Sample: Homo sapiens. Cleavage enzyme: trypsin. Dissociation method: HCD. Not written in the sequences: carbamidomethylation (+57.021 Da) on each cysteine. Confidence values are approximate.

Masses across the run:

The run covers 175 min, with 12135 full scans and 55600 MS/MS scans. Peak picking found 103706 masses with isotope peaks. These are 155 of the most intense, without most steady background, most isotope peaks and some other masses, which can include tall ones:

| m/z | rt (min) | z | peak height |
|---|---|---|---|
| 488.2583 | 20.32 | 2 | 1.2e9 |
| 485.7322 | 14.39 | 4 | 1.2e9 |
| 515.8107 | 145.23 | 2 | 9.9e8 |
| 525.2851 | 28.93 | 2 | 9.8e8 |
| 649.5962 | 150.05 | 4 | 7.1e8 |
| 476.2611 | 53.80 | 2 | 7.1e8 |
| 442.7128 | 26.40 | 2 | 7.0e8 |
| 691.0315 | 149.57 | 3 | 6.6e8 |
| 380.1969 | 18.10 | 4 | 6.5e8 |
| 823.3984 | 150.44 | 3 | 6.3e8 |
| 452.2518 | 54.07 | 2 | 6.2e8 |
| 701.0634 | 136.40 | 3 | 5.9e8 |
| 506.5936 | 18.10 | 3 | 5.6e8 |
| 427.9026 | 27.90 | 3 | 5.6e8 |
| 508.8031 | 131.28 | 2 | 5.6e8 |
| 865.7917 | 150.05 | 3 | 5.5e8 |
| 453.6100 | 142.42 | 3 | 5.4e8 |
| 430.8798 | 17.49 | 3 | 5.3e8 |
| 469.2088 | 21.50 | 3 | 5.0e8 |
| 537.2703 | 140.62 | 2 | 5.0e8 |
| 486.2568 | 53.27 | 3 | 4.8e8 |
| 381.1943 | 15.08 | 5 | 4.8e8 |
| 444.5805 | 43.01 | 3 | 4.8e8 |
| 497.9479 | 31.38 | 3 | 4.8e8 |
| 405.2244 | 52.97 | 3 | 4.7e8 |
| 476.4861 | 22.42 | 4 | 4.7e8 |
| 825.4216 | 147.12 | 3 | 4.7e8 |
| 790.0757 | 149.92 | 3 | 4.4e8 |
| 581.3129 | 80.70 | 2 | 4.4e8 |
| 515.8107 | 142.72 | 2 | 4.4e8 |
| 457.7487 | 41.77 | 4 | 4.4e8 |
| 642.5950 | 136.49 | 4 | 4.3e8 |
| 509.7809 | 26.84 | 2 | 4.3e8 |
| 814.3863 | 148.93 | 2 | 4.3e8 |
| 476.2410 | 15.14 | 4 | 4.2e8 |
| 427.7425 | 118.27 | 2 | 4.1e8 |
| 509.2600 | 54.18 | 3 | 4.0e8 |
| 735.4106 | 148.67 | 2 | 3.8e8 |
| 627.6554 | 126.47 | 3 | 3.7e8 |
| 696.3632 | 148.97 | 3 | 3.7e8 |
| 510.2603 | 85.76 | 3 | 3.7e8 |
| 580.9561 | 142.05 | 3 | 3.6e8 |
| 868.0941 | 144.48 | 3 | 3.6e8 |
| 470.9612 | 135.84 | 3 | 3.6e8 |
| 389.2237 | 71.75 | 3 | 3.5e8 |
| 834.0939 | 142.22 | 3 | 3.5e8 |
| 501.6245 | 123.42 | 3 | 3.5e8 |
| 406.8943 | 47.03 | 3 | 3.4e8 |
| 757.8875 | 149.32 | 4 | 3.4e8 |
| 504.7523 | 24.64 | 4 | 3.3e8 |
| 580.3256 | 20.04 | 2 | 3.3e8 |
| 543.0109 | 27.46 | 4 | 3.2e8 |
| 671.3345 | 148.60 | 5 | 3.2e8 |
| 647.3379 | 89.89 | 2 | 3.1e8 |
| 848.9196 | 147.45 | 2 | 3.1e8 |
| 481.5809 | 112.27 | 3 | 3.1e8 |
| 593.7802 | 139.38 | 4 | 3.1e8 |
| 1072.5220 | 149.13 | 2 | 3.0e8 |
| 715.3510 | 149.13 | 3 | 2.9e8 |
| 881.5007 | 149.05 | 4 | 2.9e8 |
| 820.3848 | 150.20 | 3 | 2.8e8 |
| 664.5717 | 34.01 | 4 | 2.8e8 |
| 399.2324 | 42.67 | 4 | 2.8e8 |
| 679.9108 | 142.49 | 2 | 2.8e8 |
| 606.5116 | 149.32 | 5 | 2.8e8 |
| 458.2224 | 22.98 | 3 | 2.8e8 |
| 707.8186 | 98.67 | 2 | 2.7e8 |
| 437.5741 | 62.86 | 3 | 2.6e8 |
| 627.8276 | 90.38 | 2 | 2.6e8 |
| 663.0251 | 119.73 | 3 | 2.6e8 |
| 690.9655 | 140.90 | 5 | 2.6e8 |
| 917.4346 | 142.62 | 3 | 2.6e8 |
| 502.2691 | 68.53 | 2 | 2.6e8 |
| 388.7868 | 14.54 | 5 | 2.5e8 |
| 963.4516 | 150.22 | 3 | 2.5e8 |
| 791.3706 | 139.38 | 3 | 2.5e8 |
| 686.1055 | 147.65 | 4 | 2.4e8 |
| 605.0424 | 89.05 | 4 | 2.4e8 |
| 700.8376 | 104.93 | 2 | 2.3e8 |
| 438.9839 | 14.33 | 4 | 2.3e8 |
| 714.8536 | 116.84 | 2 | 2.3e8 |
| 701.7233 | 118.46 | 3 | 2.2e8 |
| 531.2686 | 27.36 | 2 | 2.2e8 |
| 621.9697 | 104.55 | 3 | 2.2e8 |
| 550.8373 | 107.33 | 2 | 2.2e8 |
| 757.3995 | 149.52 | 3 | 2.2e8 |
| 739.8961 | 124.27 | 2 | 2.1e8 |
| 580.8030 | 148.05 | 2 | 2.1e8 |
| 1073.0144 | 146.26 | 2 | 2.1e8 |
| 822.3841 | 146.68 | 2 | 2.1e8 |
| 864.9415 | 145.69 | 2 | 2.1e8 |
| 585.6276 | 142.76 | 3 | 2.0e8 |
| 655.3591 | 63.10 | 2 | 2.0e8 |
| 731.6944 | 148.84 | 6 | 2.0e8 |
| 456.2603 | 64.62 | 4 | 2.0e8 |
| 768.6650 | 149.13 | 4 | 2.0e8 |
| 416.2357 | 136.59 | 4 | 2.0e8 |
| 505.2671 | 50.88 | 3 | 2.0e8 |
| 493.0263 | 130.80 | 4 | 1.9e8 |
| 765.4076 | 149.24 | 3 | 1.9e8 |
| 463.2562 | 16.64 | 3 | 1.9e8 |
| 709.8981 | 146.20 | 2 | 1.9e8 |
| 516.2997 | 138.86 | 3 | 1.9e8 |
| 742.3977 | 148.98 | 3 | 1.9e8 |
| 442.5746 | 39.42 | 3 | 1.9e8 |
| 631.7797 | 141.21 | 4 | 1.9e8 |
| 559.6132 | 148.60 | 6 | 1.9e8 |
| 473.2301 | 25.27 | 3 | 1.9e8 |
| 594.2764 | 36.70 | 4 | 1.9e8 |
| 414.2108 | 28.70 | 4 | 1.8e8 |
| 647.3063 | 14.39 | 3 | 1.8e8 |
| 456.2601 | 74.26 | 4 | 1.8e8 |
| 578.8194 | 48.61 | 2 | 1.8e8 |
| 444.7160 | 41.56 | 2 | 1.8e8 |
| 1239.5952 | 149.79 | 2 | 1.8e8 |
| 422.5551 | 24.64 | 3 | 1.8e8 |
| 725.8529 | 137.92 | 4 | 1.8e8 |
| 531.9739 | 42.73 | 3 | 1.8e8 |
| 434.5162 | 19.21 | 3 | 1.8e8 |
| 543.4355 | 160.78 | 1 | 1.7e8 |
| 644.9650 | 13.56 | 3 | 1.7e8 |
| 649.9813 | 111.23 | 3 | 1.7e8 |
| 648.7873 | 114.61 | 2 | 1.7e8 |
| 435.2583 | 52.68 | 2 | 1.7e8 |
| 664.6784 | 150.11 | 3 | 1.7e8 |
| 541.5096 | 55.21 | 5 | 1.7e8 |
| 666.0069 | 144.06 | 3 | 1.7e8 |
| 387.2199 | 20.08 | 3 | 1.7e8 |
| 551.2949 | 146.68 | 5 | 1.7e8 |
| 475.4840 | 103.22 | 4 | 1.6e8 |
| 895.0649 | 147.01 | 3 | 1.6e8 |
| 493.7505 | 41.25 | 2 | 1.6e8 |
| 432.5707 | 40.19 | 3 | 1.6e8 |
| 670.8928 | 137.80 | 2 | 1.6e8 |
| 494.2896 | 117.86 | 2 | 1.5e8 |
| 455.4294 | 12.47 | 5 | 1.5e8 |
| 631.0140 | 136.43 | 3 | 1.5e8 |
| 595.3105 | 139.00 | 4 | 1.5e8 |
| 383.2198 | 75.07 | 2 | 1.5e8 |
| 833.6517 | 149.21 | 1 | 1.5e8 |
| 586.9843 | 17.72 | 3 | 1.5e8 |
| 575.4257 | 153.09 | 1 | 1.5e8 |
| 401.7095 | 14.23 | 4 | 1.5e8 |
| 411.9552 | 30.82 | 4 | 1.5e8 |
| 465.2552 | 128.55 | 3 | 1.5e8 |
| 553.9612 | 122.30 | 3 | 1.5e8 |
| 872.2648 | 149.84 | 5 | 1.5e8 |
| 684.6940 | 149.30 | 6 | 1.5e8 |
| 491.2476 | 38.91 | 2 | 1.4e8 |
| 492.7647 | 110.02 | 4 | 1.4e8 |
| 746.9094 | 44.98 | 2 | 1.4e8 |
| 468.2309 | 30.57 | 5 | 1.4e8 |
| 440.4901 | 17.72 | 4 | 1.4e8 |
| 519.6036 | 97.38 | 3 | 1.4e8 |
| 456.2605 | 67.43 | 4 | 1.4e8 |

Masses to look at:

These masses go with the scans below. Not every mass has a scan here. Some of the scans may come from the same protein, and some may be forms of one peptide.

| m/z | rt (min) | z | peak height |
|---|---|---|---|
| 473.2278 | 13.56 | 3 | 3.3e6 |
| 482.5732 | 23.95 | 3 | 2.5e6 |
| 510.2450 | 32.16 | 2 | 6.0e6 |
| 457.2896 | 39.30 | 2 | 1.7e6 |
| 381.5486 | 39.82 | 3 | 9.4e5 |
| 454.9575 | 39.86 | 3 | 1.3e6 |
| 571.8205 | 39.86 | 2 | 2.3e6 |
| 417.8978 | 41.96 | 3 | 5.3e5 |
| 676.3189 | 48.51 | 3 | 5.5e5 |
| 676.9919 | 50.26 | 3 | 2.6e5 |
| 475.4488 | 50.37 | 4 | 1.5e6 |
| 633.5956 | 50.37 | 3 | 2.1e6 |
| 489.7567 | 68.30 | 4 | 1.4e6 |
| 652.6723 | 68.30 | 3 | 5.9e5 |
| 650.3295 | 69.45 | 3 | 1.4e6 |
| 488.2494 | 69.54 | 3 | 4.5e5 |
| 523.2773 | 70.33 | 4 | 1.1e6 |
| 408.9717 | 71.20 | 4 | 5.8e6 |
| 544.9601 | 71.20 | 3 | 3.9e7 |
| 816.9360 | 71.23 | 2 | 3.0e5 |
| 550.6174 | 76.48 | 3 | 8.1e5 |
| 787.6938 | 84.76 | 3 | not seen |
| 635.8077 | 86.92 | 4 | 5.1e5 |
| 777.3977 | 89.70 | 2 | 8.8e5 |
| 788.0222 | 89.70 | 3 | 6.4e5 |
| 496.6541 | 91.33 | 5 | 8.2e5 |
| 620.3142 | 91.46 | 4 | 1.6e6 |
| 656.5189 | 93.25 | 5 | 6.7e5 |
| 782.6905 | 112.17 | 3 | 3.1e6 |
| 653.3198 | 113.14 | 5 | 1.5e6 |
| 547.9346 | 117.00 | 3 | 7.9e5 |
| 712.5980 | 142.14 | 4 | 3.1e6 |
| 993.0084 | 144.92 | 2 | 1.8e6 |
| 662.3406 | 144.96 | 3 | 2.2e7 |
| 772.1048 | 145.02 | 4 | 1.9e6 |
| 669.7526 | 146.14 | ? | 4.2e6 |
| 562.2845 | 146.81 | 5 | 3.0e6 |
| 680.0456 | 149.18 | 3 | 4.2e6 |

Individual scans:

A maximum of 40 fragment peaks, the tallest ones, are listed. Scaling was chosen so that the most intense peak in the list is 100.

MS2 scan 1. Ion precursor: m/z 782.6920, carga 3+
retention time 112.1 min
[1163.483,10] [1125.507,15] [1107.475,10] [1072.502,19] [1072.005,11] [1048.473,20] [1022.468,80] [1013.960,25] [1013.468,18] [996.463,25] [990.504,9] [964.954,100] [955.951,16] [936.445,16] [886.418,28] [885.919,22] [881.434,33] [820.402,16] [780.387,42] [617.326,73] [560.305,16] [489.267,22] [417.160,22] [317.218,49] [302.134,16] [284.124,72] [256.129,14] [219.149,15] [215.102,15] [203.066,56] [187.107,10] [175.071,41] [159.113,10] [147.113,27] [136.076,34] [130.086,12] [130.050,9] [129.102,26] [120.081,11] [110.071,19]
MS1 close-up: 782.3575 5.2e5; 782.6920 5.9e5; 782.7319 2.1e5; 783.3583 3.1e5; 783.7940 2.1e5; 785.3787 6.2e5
Best candidate: DSVN[Deamidated]GTMARSSLEDTYGAGDGLK picked at isotope +1, 90%
Protein: IQ motif and SEC7 domain-containing protein 2 (IQSEC2, Q5JU85)
Matched peaks:
129.102  y1-H2O
130.086  y1-NH3
136.076  imm Y
147.113  y1
159.113  y3^2
175.071  a2
187.107  internal SV
203.066  b2
215.102  internal VN[Deamidated]
284.124  b3-H2O
302.134  b3
317.218  y3
417.160  b4
489.267  y5
560.305  y6
617.326  y7
780.387  y8
820.402  y16^2
881.434  y9
885.919  y17^2
886.418  y17^2+i
936.445  y18^2
955.951  y19-H2O^2
964.954  y19^2
996.463  y10
1013.468  y20-H2O^2
1013.960  y20-NH3^2
1022.468  y20^2
1072.005  y21^2
1072.502  y21^2+i
1107.475  b11
1125.507  y11

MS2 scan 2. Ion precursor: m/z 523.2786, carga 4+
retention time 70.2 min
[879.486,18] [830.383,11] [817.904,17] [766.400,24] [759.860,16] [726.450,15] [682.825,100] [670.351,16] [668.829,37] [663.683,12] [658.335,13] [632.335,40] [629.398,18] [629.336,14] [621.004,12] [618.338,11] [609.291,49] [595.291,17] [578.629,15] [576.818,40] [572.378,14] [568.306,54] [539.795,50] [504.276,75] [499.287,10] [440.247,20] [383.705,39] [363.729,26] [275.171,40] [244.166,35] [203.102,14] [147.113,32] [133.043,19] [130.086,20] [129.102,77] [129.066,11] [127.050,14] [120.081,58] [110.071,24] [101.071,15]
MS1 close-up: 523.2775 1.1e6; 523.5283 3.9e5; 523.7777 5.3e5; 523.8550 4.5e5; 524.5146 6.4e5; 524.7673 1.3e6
Best candidate: TEEERESRSLFPGSLKPK, 90%
Protein: Ribosomal protein S6 kinase delta-1 (RPS6KC1, Q96S38)
Matched peaks:
120.081  imm F
129.102  y1-H2O
130.086  y1-NH3
147.113  y1
203.102  a2
244.166  y2
363.729  y7^2
572.378  y5
609.291  b10^2
629.398  y6
663.683  y17^3
682.825  b11^2
726.450  y7
759.860  b13^2

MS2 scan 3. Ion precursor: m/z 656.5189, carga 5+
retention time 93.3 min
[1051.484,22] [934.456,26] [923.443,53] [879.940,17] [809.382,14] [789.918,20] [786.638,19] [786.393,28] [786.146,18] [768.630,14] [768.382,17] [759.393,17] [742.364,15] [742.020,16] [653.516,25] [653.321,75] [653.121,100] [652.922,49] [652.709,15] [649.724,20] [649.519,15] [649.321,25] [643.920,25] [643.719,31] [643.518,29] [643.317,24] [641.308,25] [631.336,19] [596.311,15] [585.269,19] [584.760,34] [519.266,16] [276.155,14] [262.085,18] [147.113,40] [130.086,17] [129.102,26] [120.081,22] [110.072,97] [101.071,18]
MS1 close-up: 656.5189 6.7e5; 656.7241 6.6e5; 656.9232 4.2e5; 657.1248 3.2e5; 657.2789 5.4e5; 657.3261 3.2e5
Best candidate: HENQM[Oxidation]RDLQLQCEANVRELHQLQNEK picked at isotope +2, 85%
Protein: STE20-like serine/threonine-protein kinase (SLK, Q9H2G2)
Matched peaks:
101.071  imm Q
110.072  imm H
129.102  y1-H2O
130.086  y1-NH3
147.113  y1
276.155  y2
584.760  b9^2
631.336  y5
641.308  b10^2
643.317  parent-CH4SO^5
643.518  parent-CH4SO^5+i
643.719  parent-CH4SO^5+2i
643.920  parent-CH4SO^5+3i
652.709  parent-NH3^5
742.364  y6-NH3
759.393  y6
789.918  y13^2
923.443  y22^3
934.456  y15^2

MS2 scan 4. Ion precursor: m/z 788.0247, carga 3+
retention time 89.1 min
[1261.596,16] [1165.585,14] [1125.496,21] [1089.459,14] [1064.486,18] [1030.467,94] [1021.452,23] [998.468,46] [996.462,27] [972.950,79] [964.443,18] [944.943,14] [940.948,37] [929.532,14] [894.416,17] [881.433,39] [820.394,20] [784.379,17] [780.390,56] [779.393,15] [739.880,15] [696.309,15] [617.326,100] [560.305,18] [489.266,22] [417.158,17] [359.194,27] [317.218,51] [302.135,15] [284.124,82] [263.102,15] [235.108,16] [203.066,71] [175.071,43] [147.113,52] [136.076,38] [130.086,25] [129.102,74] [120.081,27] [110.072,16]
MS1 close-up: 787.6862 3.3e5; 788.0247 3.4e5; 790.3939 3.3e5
Best candidate: DSVN[Deamidated]GTM[Oxidation]ARSSLEDTYGAGDGLK picked at isotope +1, 90%
Protein: IQ motif and SEC7 domain-containing protein 2 (IQSEC2, Q5JU85)
Matched peaks:
129.102  y1-H2O
130.086  y1-NH3
136.076  imm Y
147.113  y1
175.071  a2
203.066  b2
284.124  b3-H2O
302.135  b3
317.218  y3
417.158  b4
489.266  y5
560.305  y6
617.326  y7
780.390  y8
820.394  y16^2
881.433  y9
940.948  y19-CH4SO^2
964.443  y19-NH3^2
972.950  y19^2
996.462  y10
998.468  y20-CH4SO^2
1021.452  y20-H2O^2
1030.467  y20^2
1125.496  y11

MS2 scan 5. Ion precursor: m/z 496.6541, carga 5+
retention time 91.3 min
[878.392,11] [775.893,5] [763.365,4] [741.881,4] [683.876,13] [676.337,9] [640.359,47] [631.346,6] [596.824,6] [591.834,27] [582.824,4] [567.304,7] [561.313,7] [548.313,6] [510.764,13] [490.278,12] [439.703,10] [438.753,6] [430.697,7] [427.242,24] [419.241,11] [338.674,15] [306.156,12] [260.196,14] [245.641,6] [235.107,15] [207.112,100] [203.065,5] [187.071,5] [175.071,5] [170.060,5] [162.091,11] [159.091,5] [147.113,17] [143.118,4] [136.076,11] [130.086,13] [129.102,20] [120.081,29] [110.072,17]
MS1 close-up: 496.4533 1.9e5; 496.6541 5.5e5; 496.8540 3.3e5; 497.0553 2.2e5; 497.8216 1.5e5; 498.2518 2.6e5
Best candidate: SFPAHLAADSDSPSTQLRAHELK picked at isotope +1, 90%
Protein: Ribosomal protein S6 kinase delta-1 (RPS6KC1, Q96S38)
Matched peaks:
110.072  imm H
120.081  imm F
129.102  y1-H2O
130.086  y1-NH3
147.113  y1
175.071  internal DS-CO
187.071  internal AD
203.065  internal DS
207.112  a2
235.107  b2
260.196  y2
306.156  internal PAH
419.241  internal PAHL
427.242  y11^3
490.278  internal PAHLA
548.313  y9^2
561.313  internal PAHLAA
582.824  y10-H2O^2
591.834  y10^2
640.359  y11^2
683.876  y12^2
775.893  y14-H2O^2

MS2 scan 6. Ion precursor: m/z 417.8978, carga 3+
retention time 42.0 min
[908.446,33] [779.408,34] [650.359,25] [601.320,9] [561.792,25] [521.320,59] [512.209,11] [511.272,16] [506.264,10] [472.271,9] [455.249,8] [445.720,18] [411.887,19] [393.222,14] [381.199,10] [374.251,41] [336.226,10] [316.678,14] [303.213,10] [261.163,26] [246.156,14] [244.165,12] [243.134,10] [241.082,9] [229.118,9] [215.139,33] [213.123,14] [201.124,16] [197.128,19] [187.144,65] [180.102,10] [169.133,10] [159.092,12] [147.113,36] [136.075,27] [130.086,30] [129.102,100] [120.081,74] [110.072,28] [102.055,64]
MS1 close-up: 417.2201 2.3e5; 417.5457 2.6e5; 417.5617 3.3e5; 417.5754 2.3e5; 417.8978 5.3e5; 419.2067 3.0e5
Best candidate: KTLEEEFARK picked at isotope +1, 99%
Protein: STE20-like serine/threonine-protein kinase (SLK, Q9H2G2)
Matched peaks:
102.055  imm E
120.081  imm F
129.102  y1-H2O
130.086  y1-NH3
147.113  y1
187.144  internal TL-CO
197.128  internal TL-H2O
213.123  b2-NH3
215.139  internal TL
243.134  internal LE
261.163  y4^2
303.213  y2
316.678  y5-H2O^2
374.251  y3
381.199  y6-H2O^2
411.887  parent-NH3^3
445.720  y7-H2O^2
455.249  b4-NH3
472.271  b4
511.272  y8^2
521.320  y4
561.792  y9^2
601.320  b5
650.359  y5
779.408  y6
908.446  y7

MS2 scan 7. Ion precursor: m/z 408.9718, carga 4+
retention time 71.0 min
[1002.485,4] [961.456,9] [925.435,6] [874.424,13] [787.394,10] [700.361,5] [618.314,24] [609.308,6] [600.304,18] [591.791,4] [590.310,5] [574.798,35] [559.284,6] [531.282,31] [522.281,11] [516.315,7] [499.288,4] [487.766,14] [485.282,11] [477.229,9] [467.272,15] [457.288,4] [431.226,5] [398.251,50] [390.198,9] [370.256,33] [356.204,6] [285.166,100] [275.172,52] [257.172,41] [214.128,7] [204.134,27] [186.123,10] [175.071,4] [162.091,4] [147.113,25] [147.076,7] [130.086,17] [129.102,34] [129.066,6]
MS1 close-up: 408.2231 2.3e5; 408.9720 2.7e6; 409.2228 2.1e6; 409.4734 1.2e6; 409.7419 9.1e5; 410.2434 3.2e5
Best candidate: RGALSSSLRDLSDAGK, 99%
Protein: IQ motif and SEC7 domain-containing protein 2 (IQSEC2, Q5JU85)
Matched peaks:
129.066  internal GA
129.102  y1-H2O
130.086  y1-NH3
147.076  internal SS-CO
147.113  y1
175.071  internal SS
186.123  y2-H2O
204.134  y2
214.128  b2
257.172  a3
275.172  y3
285.166  b3
370.256  a4
390.198  y4
398.251  b4
431.226  y8^2
457.288  a5
467.272  b5-H2O
477.229  y5
485.282  b5
487.766  y9^2
522.281  b10^2
531.282  y10^2
574.798  y11^2
590.310  y6
609.308  y12-H2O^2
618.314  y12^2

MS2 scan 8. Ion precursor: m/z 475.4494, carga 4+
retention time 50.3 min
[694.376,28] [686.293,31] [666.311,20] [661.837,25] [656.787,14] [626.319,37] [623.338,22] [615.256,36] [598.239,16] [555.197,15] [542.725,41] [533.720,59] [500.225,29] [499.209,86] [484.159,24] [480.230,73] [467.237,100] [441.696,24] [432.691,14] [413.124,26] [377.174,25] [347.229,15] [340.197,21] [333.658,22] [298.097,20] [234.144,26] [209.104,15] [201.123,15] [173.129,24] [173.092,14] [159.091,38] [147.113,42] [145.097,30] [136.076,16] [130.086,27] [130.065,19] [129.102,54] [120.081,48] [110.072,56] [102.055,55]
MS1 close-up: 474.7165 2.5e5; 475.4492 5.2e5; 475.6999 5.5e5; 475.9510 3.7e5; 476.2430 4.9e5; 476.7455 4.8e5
Best candidate: RDAHWSEDSEADCHAL, 99%
Protein: ADP-ribose pyrophosphatase, mitochondrial (NUDT9, Q9BW91)
Matched peaks:
102.055  imm E
110.072  imm H
159.091  imm W
209.104  internal AH
298.097  internal CH
333.658  b5^2
340.197  y3
377.174  b6^2
413.124  internal DCH
432.691  b7-H2O^2
441.696  b7^2
480.230  b4
484.159  internal ADCH
499.209  b8^2
500.225  y4
533.720  b9-H2O^2
542.725  b9^2
598.239  b10-H2O^2
615.256  y5
666.311  b5
686.293  y6

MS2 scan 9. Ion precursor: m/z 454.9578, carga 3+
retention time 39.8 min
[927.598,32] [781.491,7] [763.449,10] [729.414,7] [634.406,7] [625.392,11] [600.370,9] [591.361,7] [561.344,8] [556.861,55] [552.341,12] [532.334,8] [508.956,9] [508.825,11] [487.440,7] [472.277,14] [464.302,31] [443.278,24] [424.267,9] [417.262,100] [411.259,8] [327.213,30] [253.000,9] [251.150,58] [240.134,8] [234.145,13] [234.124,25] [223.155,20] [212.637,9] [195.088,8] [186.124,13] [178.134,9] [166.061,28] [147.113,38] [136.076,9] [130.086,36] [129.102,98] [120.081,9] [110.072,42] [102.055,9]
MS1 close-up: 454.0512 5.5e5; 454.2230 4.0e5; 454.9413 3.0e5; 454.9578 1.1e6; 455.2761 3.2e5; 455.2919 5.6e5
Best candidate: LHGKPIRITLSK, 99%
Protein: Polypyrimidine tract-binding protein 1 (PTBP1, P26599)
Matched peaks:
110.072  imm H
129.102  y1-H2O
130.086  y1-NH3
147.113  y1
186.124  internal GK
195.088  internal HG
223.155  a2
234.145  y2
251.150  b2
417.262  y11^3
464.302  y8^2
508.825  b9^2
556.861  y10^2
600.370  b11-NH3^2
625.392  y11^2
927.598  y8

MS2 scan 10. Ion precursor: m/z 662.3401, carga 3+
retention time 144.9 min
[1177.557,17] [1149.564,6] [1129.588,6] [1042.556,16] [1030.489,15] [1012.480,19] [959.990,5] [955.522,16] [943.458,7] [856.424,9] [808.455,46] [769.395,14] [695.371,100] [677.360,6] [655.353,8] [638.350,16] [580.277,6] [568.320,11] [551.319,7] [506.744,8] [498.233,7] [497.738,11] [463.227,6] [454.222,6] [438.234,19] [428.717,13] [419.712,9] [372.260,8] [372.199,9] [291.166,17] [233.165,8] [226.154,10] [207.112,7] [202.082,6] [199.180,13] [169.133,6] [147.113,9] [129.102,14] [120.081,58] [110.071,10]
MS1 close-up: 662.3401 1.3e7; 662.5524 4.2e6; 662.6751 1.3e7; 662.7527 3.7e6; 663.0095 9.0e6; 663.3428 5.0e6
Best candidate: SQRPVSNSSSFLGSLFGSK, 99%
Protein: IQ motif and SEC7 domain-containing protein 2 (IQSEC2, Q5JU85)
Matched peaks:
120.081  imm F
129.102  y1-H2O
147.113  y1
202.082  internal SN
291.166  y3
372.199  b3
419.712  b8-H2O^2
428.717  b8^2
438.234  y4
463.227  b9-H2O^2
506.744  b10-H2O^2
551.319  y5
568.320  b5
580.277  b11-H2O^2
638.350  y6
655.353  b6
677.360  y7-H2O
695.371  y7
769.395  b7
808.455  y8
856.424  b8
943.458  b9
955.522  y9
1012.480  b10-H2O
1030.489  b10
1042.556  y10
1129.588  y11
1149.564  a11
1177.557  b11

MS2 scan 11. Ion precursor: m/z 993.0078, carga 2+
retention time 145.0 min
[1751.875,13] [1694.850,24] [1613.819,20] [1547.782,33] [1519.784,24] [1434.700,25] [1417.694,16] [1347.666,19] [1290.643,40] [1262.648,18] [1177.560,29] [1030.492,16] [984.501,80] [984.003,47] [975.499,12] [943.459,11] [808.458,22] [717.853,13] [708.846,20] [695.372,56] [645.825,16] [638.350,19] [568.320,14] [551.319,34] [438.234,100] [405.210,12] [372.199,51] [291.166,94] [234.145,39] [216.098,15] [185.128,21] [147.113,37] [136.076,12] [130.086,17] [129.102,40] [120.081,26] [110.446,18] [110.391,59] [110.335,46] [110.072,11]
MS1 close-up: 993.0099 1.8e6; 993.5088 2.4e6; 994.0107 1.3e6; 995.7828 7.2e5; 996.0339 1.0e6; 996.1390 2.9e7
The same neutral mass as scan 10, at another charge and at about the same time. The peaks in common include that scan's b11, y1, y3, y4, y5, y6, y7 and y8.
Best candidate: SQRPVSNSSSFLGSLFGSK, 99%
Protein: IQ motif and SEC7 domain-containing protein 2 (IQSEC2, Q5JU85)
Matched peaks:
120.081  imm F
129.102  y1-H2O
130.086  y1-NH3
147.113  y1
216.098  b2
234.145  y2
291.166  y3
372.199  b3
405.210  internal SFLG
438.234  y4
551.319  y5
568.320  b5
638.350  y6
645.825  b12^2
695.372  y7
708.846  b14-H2O^2
717.853  b14^2
808.458  y8
943.459  b9
984.003  parent-H2O^2
984.501  parent-NH3^2
1030.492  b10
1177.560  b11
1262.648  a12
1290.643  b12
1347.666  b13
1417.694  y14
1434.700  b14
1519.784  a15
1547.782  b15
1613.819  y16
1694.850  b16
1751.875  b17

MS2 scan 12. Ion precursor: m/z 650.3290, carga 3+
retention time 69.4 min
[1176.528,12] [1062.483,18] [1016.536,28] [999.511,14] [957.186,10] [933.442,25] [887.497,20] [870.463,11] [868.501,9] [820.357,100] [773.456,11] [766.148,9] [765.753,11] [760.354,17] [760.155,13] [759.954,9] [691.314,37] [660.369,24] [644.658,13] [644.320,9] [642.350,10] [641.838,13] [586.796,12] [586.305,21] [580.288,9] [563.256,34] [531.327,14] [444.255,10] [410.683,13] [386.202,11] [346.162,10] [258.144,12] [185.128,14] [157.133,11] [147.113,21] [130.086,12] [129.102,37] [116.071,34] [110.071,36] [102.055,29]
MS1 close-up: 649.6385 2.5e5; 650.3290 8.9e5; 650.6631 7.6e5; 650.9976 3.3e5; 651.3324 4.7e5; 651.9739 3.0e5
Best candidate: RQYDQEIENLEKQQK, 99%
Protein: STE20-like serine/threonine-protein kinase (SLK, Q9H2G2)
Matched peaks:
102.055  imm E
129.102  y1-H2O
130.086  y1-NH3
147.113  y1
258.144  y2-NH3
346.162  b5^2
386.202  y3-NH3
410.683  b6^2
444.255  y7^2
531.327  y4
563.256  b4
642.350  y5-H2O
644.320  parent-H2O^3
644.658  parent-NH3^3
660.369  y5
691.314  b5
773.456  y6
820.357  b6
870.463  y7-NH3
887.497  y7
933.442  b7
999.511  y8-NH3
1016.536  y8
1062.483  b8
1176.528  b9

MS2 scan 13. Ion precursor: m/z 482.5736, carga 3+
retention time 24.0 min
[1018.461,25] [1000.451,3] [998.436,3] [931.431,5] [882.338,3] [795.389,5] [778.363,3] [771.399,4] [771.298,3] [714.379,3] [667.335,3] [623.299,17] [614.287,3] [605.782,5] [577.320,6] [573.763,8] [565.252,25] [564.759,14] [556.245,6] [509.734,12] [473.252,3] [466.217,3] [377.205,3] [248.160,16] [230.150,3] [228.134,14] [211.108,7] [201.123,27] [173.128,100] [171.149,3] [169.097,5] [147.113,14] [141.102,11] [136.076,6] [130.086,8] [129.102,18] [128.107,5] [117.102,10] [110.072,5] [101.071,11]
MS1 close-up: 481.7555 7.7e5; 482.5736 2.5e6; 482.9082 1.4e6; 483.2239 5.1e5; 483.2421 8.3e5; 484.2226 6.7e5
Best candidate: TVVQSCGHSLETK, 99%
Protein: E3 ubiquitin-protein ligase UBR1 (UBR1, Q8IWV7)
Matched peaks:
101.071  imm Q
110.072  imm H
129.102  y1-H2O
130.086  y1-NH3
147.113  y1
173.128  a2
201.123  b2
228.134  internal VQ
230.150  y2-H2O
248.160  y2
377.205  y3
466.217  y8^2
509.734  y9^2
564.759  y10-H2O^2
565.252  y10-NH3^2
573.763  y10^2
577.320  y5
614.287  y11-H2O^2
623.299  y11^2
714.379  y6
771.399  y7
931.431  y8
1000.451  y9-H2O
1018.461  y9

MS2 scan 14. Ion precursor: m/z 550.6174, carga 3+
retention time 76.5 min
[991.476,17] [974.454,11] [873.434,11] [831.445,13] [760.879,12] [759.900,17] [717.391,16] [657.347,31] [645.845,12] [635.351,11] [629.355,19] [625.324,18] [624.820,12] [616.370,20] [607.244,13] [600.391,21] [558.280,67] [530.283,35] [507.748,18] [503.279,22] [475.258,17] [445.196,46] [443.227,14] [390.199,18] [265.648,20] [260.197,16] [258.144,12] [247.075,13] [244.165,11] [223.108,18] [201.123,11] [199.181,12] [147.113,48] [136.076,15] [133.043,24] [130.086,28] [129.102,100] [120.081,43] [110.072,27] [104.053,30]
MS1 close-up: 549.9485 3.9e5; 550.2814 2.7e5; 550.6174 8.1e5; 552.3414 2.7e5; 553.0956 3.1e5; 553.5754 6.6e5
Best candidate: RAGCIVCNTLINEK picked at isotope +2, 99%
Protein: Galectin-8 (LGALS8, O00214)
Matched peaks:
129.102  y1-H2O
130.086  y1-NH3
133.043  imm C(cam)
147.113  y1
258.144  y2-H2O
390.199  y3
445.196  b4
503.279  y4
530.283  a5
558.280  b5
616.370  y5
629.355  a6
657.347  b6
831.445  y7
974.454  y8-NH3
991.476  y8

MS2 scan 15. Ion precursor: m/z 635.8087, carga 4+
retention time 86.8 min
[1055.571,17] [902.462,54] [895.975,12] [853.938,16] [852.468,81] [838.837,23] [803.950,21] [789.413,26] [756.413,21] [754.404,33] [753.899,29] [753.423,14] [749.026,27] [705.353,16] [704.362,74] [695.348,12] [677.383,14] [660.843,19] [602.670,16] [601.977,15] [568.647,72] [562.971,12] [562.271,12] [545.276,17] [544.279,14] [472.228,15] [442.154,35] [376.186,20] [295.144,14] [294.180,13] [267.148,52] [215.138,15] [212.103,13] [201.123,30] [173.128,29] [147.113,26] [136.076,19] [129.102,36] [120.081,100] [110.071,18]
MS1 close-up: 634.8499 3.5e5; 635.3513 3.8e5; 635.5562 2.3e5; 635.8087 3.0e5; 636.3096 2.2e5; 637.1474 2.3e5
Best candidate: FFPNDDPEAVSSPRTSDSLSRSK picked at isotope +1, 90%
Protein: Ribosomal protein S6 kinase delta-1 (RPS6KC1, Q96S38)
Matched peaks:
120.081  imm F
129.102  y1-H2O
147.113  y1
173.128  internal SL-CO
201.123  internal SL
212.103  internal PN
267.148  a2
295.144  b2
442.154  internal PNDD
601.977  y17^3
660.843  y12^2
704.362  y13^2
749.026  y21^3
753.899  y14^2
754.404  y14^2+i
789.413  y15^2
853.938  y16^2
902.462  y17^2

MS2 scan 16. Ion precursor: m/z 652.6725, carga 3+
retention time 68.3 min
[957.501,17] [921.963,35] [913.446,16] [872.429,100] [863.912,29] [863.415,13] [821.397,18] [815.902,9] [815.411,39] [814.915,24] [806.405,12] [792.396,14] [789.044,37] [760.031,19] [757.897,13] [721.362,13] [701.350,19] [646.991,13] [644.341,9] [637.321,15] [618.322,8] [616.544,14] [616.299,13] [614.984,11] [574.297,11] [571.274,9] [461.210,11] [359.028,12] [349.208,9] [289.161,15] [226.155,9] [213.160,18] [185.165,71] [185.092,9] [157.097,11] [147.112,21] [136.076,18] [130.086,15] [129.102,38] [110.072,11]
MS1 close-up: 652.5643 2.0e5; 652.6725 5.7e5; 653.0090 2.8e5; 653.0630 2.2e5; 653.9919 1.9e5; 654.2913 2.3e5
Best candidate: IVDNLQSRHTAFIGDRN, 99%
Protein: Phosphopantothenate--cysteine ligase (PPCS, Q9HAB8)
Matched peaks:
110.072  imm H
185.165  a2
213.160  b2
289.161  y2
461.210  y4
574.297  y5
618.322  b11^2
637.321  y11^2
646.991  parent-NH3^3
701.350  y12^2
721.362  y6
757.897  y13^2
792.396  y7
806.405  y14-NH3^2
814.915  y14^2
815.411  y14^2+i
863.912  y15-NH3^2
872.429  y15^2
913.446  y16-NH3^2
921.963  y16^2

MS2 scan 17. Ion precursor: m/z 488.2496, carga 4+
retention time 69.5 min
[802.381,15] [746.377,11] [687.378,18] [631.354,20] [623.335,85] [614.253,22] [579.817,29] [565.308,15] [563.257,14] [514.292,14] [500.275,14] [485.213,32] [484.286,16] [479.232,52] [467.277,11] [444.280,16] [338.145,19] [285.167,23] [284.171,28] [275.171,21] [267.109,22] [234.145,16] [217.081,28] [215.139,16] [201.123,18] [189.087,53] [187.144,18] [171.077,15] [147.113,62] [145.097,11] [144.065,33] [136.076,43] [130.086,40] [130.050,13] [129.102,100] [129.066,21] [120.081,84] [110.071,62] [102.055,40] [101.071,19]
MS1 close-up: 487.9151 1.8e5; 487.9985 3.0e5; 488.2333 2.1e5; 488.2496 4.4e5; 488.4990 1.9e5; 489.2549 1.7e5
Best candidate: RQYDQEIENLEKQQK picked at isotope +1, 85%
Protein: STE20-like serine/threonine-protein kinase (SLK, Q9H2G2)
Matched peaks:
101.071  imm Q
102.055  imm E
129.102  y1-H2O
130.086  y1-NH3
136.076  imm Y
147.113  y1
275.171  y2
285.167  b2
563.257  b4

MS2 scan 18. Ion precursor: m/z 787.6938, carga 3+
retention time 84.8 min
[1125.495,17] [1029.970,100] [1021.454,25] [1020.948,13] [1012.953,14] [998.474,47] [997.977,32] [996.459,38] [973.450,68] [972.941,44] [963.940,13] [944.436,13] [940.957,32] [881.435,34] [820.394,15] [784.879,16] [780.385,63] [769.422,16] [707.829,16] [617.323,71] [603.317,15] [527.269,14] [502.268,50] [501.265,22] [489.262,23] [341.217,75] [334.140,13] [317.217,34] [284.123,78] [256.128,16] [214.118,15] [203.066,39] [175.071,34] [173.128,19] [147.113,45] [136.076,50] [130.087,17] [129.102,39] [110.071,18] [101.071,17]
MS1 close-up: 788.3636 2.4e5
Best candidate: DSVNGTM[Oxidation]ARSSLEDTYGAGDGLK picked at isotope +1, 99%
Protein: IQ motif and SEC7 domain-containing protein 2 (IQSEC2, Q5JU85)
Matched peaks:
129.102  y1-H2O
130.087  y1-NH3
136.076  imm Y
147.113  y1
175.071  a2
203.066  b2
214.118  internal VN
284.123  b3-H2O
317.217  y3
489.262  y5
617.323  y7
780.385  y8
784.879  y15^2
820.394  y16^2
881.435  y9
944.436  y18^2
963.940  y19-H2O^2
972.941  y19^2
973.450  y19^2+i
996.459  y10
997.977  y20-CH4SO^2
998.474  y20-CH4SO^2+i
1021.454  y20-NH3^2
1029.970  y20^2
1125.495  y11

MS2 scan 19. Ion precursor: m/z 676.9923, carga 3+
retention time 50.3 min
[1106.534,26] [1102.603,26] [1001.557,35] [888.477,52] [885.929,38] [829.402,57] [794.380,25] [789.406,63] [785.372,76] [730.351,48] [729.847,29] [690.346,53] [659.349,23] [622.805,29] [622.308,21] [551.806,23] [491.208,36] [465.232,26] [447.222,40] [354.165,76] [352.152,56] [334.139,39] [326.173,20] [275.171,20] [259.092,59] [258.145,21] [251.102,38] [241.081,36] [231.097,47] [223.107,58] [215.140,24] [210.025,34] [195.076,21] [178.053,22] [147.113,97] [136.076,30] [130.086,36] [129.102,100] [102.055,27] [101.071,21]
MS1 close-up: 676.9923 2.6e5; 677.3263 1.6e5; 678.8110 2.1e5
Best candidate: EELAQSQHAQEQEFVQK, 90%
Protein: STE20-like serine/threonine-protein kinase (SLK, Q9H2G2)
Matched peaks:
101.071  imm Q
102.055  a1
129.102  y1-H2O
130.086  y1-NH3
147.113  y1
231.097  a2
241.081  b2-H2O
258.145  y2-NH3
259.092  b2
275.171  y2
354.165  b3-H2O
622.308  y10^2
622.805  y10^2+i
729.847  y12^2
730.351  y12^2+i
785.372  y13-NH3^2
829.402  y14^2
885.929  y15^2
1106.534  y9

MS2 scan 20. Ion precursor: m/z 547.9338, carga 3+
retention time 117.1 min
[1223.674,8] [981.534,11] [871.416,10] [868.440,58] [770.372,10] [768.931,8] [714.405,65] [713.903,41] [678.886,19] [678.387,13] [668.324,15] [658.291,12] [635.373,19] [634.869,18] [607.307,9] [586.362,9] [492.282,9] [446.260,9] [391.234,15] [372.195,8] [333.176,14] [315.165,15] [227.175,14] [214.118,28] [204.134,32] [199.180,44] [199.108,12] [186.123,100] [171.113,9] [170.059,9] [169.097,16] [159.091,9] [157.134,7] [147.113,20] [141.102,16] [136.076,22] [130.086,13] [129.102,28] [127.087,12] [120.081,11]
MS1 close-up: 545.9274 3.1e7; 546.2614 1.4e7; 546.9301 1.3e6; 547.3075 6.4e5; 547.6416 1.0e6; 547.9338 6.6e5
Best candidate: WGREEITYDTPFK, 99%
Protein: Galectin-8 (LGALS8, O00214)
Matched peaks:
120.081  imm F
129.102  y1-H2O
130.086  y1-NH3
136.076  imm Y
147.113  y1
159.091  imm W
391.234  y3
492.282  y4
607.307  y5
658.291  b5
770.372  y6
871.416  y7

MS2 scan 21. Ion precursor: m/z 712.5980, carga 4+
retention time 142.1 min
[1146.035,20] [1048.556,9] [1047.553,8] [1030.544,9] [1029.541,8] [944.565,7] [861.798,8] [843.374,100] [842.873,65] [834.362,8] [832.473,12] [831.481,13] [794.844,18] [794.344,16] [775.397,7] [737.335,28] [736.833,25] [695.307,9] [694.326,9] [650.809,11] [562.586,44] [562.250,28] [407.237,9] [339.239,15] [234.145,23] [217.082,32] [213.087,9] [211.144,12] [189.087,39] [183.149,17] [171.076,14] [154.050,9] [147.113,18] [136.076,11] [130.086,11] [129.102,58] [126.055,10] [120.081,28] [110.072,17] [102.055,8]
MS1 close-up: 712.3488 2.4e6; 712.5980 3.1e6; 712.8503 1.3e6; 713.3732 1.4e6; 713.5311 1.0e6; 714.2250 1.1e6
Best candidate: SEPLKPFFTLPDGDSASRSFNTSESK picked at isotope +3, 90%
Protein: Ribosomal protein S6 kinase delta-1 (RPS6KC1, Q96S38)
Matched peaks:
102.055  imm E
120.081  imm F
129.102  y1-H2O
130.086  y1-NH3
147.113  y1
183.149  internal PL-CO
189.087  a2
211.144  internal PL
213.087  internal PD
217.082  b2
234.145  y2
339.239  internal PLK
562.250  y16^3
562.586  y16^3+i
650.809  y12^2
736.833  y14^2
737.335  y14^2+i
794.344  y15^2
794.844  y15^2+i
834.362  y16-NH3^2
842.873  y16^2
843.374  y16^2+i
1029.541  b9-H2O
1030.544  b9-H2O+i
1047.553  b9
1048.556  b9+i

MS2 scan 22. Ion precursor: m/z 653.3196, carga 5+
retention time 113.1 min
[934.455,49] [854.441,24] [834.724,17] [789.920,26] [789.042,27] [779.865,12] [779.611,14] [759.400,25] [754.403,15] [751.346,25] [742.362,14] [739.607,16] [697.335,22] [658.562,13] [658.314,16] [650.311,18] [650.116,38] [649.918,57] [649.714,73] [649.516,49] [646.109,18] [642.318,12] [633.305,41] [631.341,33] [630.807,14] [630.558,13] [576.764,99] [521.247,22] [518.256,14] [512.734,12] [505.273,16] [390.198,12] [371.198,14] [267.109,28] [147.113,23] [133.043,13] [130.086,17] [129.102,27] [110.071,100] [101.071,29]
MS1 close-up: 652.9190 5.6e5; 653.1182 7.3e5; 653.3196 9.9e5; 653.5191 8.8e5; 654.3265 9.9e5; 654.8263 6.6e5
Best candidate: HENQMRDLQLQCEANVRELHQLQNEK picked at isotope +2, 99%
Protein: STE20-like serine/threonine-protein kinase (SLK, Q9H2G2)
Matched peaks:
101.071  imm Q
110.071  imm H
129.102  y1-H2O
130.086  y1-NH3
133.043  imm C(cam)
147.113  y1
267.109  b2
371.198  y6-H2O^2
390.198  y3
505.273  y8^2
512.734  b8^2
518.256  y4
576.764  b9^2
631.341  y5
633.305  b10^2
649.516  parent-NH3^5
649.714  parent-NH3^5+i
649.918  parent-NH3^5+2i
650.116  parent-NH3^5+3i
697.335  b11^2
751.346  b18^3
754.403  y12^2
759.400  y6
789.042  b19^3
789.920  y13^2
834.724  b20^3
854.441  y14^2
934.455  y15^2

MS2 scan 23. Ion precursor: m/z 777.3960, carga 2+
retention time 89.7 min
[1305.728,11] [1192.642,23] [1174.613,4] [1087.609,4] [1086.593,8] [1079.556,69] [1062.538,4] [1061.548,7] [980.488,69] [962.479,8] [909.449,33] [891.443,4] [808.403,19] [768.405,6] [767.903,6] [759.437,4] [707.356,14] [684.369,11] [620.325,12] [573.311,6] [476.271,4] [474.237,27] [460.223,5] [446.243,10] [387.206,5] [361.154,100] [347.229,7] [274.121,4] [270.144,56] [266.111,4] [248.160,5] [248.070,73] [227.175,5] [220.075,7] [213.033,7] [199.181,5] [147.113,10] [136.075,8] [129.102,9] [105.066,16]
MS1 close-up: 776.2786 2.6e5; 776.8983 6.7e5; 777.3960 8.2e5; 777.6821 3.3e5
Best candidate: SCLIVATTSGSESIK picked at isotope +1, 99%
Protein: E3 ubiquitin-protein ligase UBR1 (UBR1, Q8IWV7)
Matched peaks:
129.102  y1-H2O
147.113  y1
199.181  internal LI-CO
220.075  a2
227.175  internal LI
248.070  b2
274.121  internal CL
347.229  y3
361.154  b3
387.206  internal CLI
446.243  a4
474.237  b4
476.271  y4
573.311  b5
620.325  y6
707.356  y7
808.403  y8
891.443  y9-H2O
909.449  y9
962.479  y10-H2O
980.488  y10
1061.548  y11-H2O
1062.538  y11-NH3
1079.556  y11
1192.642  y12
1305.728  y13

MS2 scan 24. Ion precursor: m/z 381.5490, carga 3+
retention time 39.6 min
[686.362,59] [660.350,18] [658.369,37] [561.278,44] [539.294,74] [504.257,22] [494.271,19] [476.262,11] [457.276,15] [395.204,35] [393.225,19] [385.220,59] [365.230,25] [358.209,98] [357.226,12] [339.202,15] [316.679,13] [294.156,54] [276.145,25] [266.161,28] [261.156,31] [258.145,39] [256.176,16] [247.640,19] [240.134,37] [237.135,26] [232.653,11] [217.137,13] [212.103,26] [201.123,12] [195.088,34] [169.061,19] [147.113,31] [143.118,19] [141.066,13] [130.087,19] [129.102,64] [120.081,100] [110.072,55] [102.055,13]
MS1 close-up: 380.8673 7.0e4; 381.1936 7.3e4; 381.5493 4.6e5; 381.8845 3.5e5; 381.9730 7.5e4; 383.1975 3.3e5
Best candidate: RVEPGFVPNK, 99%
Protein: Serine/threonine-protein kinase 32C (STK32C, Q86UX6)
Matched peaks:
102.055  imm E
120.081  b2-NH3^2
129.102  y1-H2O
130.087  y1-NH3
147.113  y1
212.103  internal PN
256.176  b2
261.156  y2
357.226  a3
358.209  y3
385.220  b3
457.276  y4
539.294  b5
658.369  a6
686.362  b6

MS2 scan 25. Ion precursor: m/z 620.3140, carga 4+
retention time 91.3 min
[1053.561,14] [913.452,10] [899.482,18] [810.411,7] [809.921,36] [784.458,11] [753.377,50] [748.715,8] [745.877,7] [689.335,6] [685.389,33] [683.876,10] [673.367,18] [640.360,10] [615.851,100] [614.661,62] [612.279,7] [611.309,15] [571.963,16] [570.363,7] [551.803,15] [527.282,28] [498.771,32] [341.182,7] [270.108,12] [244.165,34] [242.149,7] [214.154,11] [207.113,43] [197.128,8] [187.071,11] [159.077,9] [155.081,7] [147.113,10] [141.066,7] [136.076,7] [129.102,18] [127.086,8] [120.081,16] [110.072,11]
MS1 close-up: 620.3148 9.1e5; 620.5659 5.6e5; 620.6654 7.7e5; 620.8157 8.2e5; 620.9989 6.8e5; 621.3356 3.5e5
Best candidate: SFPAHLAADSDSPSTQLRAHELK, 60%
Protein: Ribosomal protein S6 kinase delta-1 (RPS6KC1, Q96S38), if the peptide is right
Matched peaks:
110.072  imm H
120.081  imm F
129.102  y1-H2O
147.113  y1
207.113  a2
640.360  y11^2
683.876  y12^2
748.715  y21^3
913.452  y17^2

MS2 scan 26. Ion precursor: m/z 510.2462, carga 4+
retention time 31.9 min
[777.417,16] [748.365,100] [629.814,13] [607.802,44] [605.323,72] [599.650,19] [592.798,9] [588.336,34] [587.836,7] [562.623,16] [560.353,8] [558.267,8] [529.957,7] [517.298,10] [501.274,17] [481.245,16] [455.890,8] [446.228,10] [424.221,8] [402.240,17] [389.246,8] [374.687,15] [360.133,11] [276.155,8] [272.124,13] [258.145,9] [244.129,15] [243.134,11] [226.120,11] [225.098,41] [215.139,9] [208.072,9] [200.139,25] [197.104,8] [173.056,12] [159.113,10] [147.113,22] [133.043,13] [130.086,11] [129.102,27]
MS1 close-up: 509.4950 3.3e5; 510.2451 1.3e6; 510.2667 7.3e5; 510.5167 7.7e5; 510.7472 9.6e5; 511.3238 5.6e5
Best candidate: unknown

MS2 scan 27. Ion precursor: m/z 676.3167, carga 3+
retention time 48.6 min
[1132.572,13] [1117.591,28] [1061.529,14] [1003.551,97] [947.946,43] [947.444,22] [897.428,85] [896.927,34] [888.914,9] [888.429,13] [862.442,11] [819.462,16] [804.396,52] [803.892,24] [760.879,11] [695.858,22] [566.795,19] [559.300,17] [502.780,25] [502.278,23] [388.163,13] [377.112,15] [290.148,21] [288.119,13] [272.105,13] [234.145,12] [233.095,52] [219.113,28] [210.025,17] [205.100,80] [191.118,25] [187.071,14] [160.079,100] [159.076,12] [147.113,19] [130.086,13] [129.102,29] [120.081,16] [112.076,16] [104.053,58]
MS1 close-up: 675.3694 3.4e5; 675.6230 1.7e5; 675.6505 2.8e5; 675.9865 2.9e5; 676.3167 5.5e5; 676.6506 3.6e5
Best candidate: MTGESECLNPSTQSRISK picked at isotope +2, 99%
Protein: STE20-like serine/threonine-protein kinase (SLK, Q9H2G2)
Matched peaks:
104.053  imm M
129.102  y1-H2O
130.086  y1-NH3
147.113  y1
159.076  internal TG
187.071  internal GE
205.100  a2
233.095  b2
234.145  y2
272.105  b3-H2O
288.119  internal TGE
377.112  internal SEC
388.163  internal CLN
502.278  y9^2
502.780  y9^2+i
559.300  y10^2
695.858  y12^2
803.892  y14^2
804.396  y14^2+i
819.462  y7
896.927  y16^2
897.428  y16^2+i
947.444  y17^2
947.946  y17^2+i
1003.551  y9
1117.591  y10

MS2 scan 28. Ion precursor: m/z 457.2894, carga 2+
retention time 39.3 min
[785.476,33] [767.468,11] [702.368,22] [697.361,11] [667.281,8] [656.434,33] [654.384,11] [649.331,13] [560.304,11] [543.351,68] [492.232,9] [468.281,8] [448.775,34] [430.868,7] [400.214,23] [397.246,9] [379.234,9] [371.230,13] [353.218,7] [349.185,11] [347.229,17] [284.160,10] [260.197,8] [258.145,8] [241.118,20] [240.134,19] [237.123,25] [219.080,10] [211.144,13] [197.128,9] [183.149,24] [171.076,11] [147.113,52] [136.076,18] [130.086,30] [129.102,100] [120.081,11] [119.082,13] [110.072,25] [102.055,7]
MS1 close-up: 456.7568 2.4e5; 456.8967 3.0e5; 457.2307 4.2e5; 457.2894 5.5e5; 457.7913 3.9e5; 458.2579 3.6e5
Best candidate: KEIPVSIK, 99%
Protein: STE20-like serine/threonine-protein kinase (SLK, Q9H2G2)
Matched peaks:
102.055  imm E
129.102  y1-H2O
130.086  y1-NH3
147.113  y1
183.149  internal IP-CO
197.128  internal PV
211.144  internal IP
240.134  b2-H2O
241.118  b2-NH3
258.145  b2
260.197  y2
284.160  internal PVS
347.229  y3
353.218  b3-H2O
371.230  b3
397.246  internal IPVS
448.775  parent-NH3^2
468.281  b4
543.351  y5
654.384  b6
656.434  y6
767.468  b7
785.476  y7

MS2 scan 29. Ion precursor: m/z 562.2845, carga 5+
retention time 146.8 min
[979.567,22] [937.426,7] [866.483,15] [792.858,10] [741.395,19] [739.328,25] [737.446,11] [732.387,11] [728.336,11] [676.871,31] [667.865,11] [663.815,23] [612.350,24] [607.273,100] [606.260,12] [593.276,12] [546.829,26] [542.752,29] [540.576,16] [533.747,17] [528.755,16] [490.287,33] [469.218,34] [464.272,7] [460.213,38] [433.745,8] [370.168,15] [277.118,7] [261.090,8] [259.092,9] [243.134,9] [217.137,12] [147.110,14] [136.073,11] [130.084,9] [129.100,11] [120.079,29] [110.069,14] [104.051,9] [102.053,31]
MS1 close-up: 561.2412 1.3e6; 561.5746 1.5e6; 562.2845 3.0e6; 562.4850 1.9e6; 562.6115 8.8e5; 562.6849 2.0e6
Best candidate: GRLHCDPTFELEEMILESRPLHK, 99%
Protein: Serine/threonine-protein kinase 32C (STK32C, Q86UX6)
Matched peaks:
102.053  imm E
104.051  imm M
110.069  imm H
120.079  imm F
130.084  y1-NH3
147.110  y1
243.134  internal EL
259.092  internal EE
261.090  internal EM
277.118  internal FE
370.168  b6^2
433.745  y7^2
460.213  b8-H2O^2
464.272  b4
469.218  b8^2
490.287  y8^2
533.747  b9-H2O^2
542.752  b9^2
546.829  y9^2
607.273  b10^2
612.350  y10^2
663.815  b11^2
667.865  y11-H2O^2
676.871  y11^2
728.336  b12^2
732.387  y12-H2O^2
737.446  y6
739.328  b6
741.395  y12^2
792.858  b13^2
866.483  y7
937.426  b8
979.567  y8

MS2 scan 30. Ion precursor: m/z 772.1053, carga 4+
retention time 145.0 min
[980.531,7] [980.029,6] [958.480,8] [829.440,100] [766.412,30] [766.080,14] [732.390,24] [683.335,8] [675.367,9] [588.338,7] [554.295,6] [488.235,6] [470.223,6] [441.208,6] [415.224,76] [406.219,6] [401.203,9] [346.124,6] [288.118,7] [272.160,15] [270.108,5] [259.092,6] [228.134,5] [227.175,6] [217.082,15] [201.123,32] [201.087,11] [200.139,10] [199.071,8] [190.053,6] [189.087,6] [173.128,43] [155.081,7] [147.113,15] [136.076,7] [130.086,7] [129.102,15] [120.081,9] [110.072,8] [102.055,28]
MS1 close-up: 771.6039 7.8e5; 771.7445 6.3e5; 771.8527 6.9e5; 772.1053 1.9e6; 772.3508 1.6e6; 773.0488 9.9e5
Best candidate: SLAESIDEALNCHPSGPMSEEPGSAQLEK picked at isotope +2, 90%
Protein: IQ motif and SEC7 domain-containing protein 2 (IQSEC2, Q5JU85)
Matched peaks:
102.055  imm E
110.072  imm H
129.102  y1-H2O
130.086  y1-NH3
147.113  y1
155.081  internal GP
173.128  a2
189.087  internal ES-CO
199.071  internal ES-H2O
200.139  internal LN-CO
201.087  internal AE
201.123  b2
217.082  internal ES
228.134  internal LN
259.092  internal EE
270.108  internal AES-H2O
272.160  b3
288.118  internal AES
346.124  internal SEE
401.203  b4
406.219  y8-H2O^2
415.224  y8^2
441.208  internal PGSAQ
470.223  b5-H2O
488.235  b5
554.295  internal PGSAQL
588.338  y5
675.367  y6
732.390  y7
829.440  y8
958.480  y9

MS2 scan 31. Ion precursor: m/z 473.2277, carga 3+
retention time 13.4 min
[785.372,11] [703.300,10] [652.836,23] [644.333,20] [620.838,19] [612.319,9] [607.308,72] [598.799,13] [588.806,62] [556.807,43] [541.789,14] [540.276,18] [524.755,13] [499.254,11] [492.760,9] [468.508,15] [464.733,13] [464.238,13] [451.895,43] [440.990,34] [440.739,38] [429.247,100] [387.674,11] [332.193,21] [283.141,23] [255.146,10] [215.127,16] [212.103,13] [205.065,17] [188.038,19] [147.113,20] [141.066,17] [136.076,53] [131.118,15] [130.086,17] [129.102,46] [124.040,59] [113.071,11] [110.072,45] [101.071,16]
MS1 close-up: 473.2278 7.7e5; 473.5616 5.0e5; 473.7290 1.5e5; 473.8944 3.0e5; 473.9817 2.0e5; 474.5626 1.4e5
Best candidate: GM[Oxidation]MRPNASQPGGAK, 99%
Protein: IQ motif and SEC7 domain-containing protein 2 (IQSEC2, Q5JU85)
Matched peaks:
101.071  imm Q
129.102  y1-H2O
130.086  y1-NH3
141.066  b2-CH4SO
147.113  y1
205.065  b2
212.103  internal PGG
215.127  y5^2
283.141  internal PNA
332.193  y4
387.674  b7^2
429.247  y5
451.895  parent-CH4SO^3
540.276  y6-NH3
541.789  y11^2
598.799  y12-NH3^2
607.308  y12^2
644.333  y7
703.300  b6

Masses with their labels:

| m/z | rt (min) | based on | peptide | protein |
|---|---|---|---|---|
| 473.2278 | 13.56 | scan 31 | GM[Oxidation]MRPNASQPGGAK | IQSEC2 |
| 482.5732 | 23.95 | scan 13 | TVVQSCGHSLETK | UBR1 |
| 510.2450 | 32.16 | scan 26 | unknown | - |
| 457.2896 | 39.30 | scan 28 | KEIPVSIK | SLK |
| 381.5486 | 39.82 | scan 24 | RVEPGFVPNK | STK32C |
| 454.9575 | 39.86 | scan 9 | LHGKPIRITLSK | PTBP1 |
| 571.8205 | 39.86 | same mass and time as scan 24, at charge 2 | RVEPGFVPNK | STK32C |
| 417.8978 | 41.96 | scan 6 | KTLEEEFARK picked at isotope +1 | SLK |
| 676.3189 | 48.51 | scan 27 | MTGESECLNPSTQSRISK picked at isotope +2 | SLK |
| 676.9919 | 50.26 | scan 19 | EELAQSQHAQEQEFVQK | SLK |
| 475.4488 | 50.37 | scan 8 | RDAHWSEDSEADCHAL | NUDT9 |
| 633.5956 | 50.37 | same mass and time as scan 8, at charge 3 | RDAHWSEDSEADCHAL | NUDT9 |
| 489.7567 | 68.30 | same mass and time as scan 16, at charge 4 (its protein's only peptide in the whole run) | IVDNLQSRHTAFIGDRN | PPCS (rests on one peptide) |
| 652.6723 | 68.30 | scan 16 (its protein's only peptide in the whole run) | IVDNLQSRHTAFIGDRN | PPCS (rests on one peptide) |
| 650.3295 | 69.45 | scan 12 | RQYDQEIENLEKQQK | SLK |
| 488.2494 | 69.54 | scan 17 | RQYDQEIENLEKQQK picked at isotope +1 | SLK |
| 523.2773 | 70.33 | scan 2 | TEEERESRSLFPGSLKPK | RPS6KC1 |
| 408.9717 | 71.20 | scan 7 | RGALSSSLRDLSDAGK | IQSEC2 |
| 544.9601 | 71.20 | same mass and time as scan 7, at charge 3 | RGALSSSLRDLSDAGK | IQSEC2 |
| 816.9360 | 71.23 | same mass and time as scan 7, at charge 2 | RGALSSSLRDLSDAGK | IQSEC2 |
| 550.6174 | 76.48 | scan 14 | RAGCIVCNTLINEK picked at isotope +2 | LGALS8 |
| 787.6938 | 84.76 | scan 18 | DSVNGTM[Oxidation]ARSSLEDTYGAGDGLK picked at isotope +1 | IQSEC2 |
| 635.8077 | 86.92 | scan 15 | FFPNDDPEAVSSPRTSDSLSRSK picked at isotope +1 | RPS6KC1 |
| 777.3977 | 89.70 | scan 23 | SCLIVATTSGSESIK picked at isotope +1 | UBR1 |
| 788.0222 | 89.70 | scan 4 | DSVN[Deamidated]GTM[Oxidation]ARSSLEDTYGAGDGLK picked at isotope +1 | IQSEC2 |
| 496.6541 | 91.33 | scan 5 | SFPAHLAADSDSPSTQLRAHELK picked at isotope +1 | RPS6KC1 |
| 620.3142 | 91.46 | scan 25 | SFPAHLAADSDSPSTQLRAHELK (uncertain) | RPS6KC1, if the peptide is right |
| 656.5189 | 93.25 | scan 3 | HENQM[Oxidation]RDLQLQCEANVRELHQLQNEK picked at isotope +2 | SLK |
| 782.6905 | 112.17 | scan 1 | DSVN[Deamidated]GTMARSSLEDTYGAGDGLK picked at isotope +1 | IQSEC2 |
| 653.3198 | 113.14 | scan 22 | HENQMRDLQLQCEANVRELHQLQNEK picked at isotope +2 | SLK |
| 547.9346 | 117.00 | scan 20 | WGREEITYDTPFK | LGALS8 |
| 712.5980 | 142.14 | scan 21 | SEPLKPFFTLPDGDSASRSFNTSESK picked at isotope +3 | RPS6KC1 |
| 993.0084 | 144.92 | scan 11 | SQRPVSNSSSFLGSLFGSK | IQSEC2 |
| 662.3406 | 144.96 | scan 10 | SQRPVSNSSSFLGSLFGSK | IQSEC2 |
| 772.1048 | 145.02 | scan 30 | SLAESIDEALNCHPSGPMSEEPGSAQLEK picked at isotope +2 | IQSEC2 |
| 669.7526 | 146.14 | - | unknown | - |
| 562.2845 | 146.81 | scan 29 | GRLHCDPTFELEEMILESRPLHK | STK32C |
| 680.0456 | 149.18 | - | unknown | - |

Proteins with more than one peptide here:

- Scans 1, 4, 7, 10, 11, 18, 30 and 31: 5 peptides of IQ motif and SEC7 domain-containing protein 2 (IQSEC2, Q5JU85). These scans cover residues 470-498, 1100-1152 and 1194-1212 of its 1488 residues.
- Scans 2, 5, 15 and 21: 4 peptides of Ribosomal protein S6 kinase delta-1 (RPS6KC1, Q96S38). These scans cover residues 216-233, 549-594 and 626-651 of its 1066 residues. Scan 25 may belong here too.
- Scans 3, 6, 12, 17, 19, 22, 27 and 28: 6 peptides of STE20-like serine/threonine-protein kinase (SLK, Q9H2G2). These scans cover residues 684-691, 872-886, 950-966, 1127-1152, 1187-1196 and 1206-1223 of its 1235 residues.
- Scans 13 and 23: 2 peptides of E3 ubiquitin-protein ligase UBR1 (UBR1, Q8IWV7). These scans cover residues 584-596 and 992-1006 of its 1749 residues.
- Scans 14 and 20: 2 peptides of Galectin-8 (LGALS8, O00214). These scans cover residues 72-98 of its 317 residues.
- Scans 24 and 29: 2 peptides of Serine/threonine-protein kinase 32C (STK32C, Q86UX6). These scans cover residues 365-397 of its 486 residues.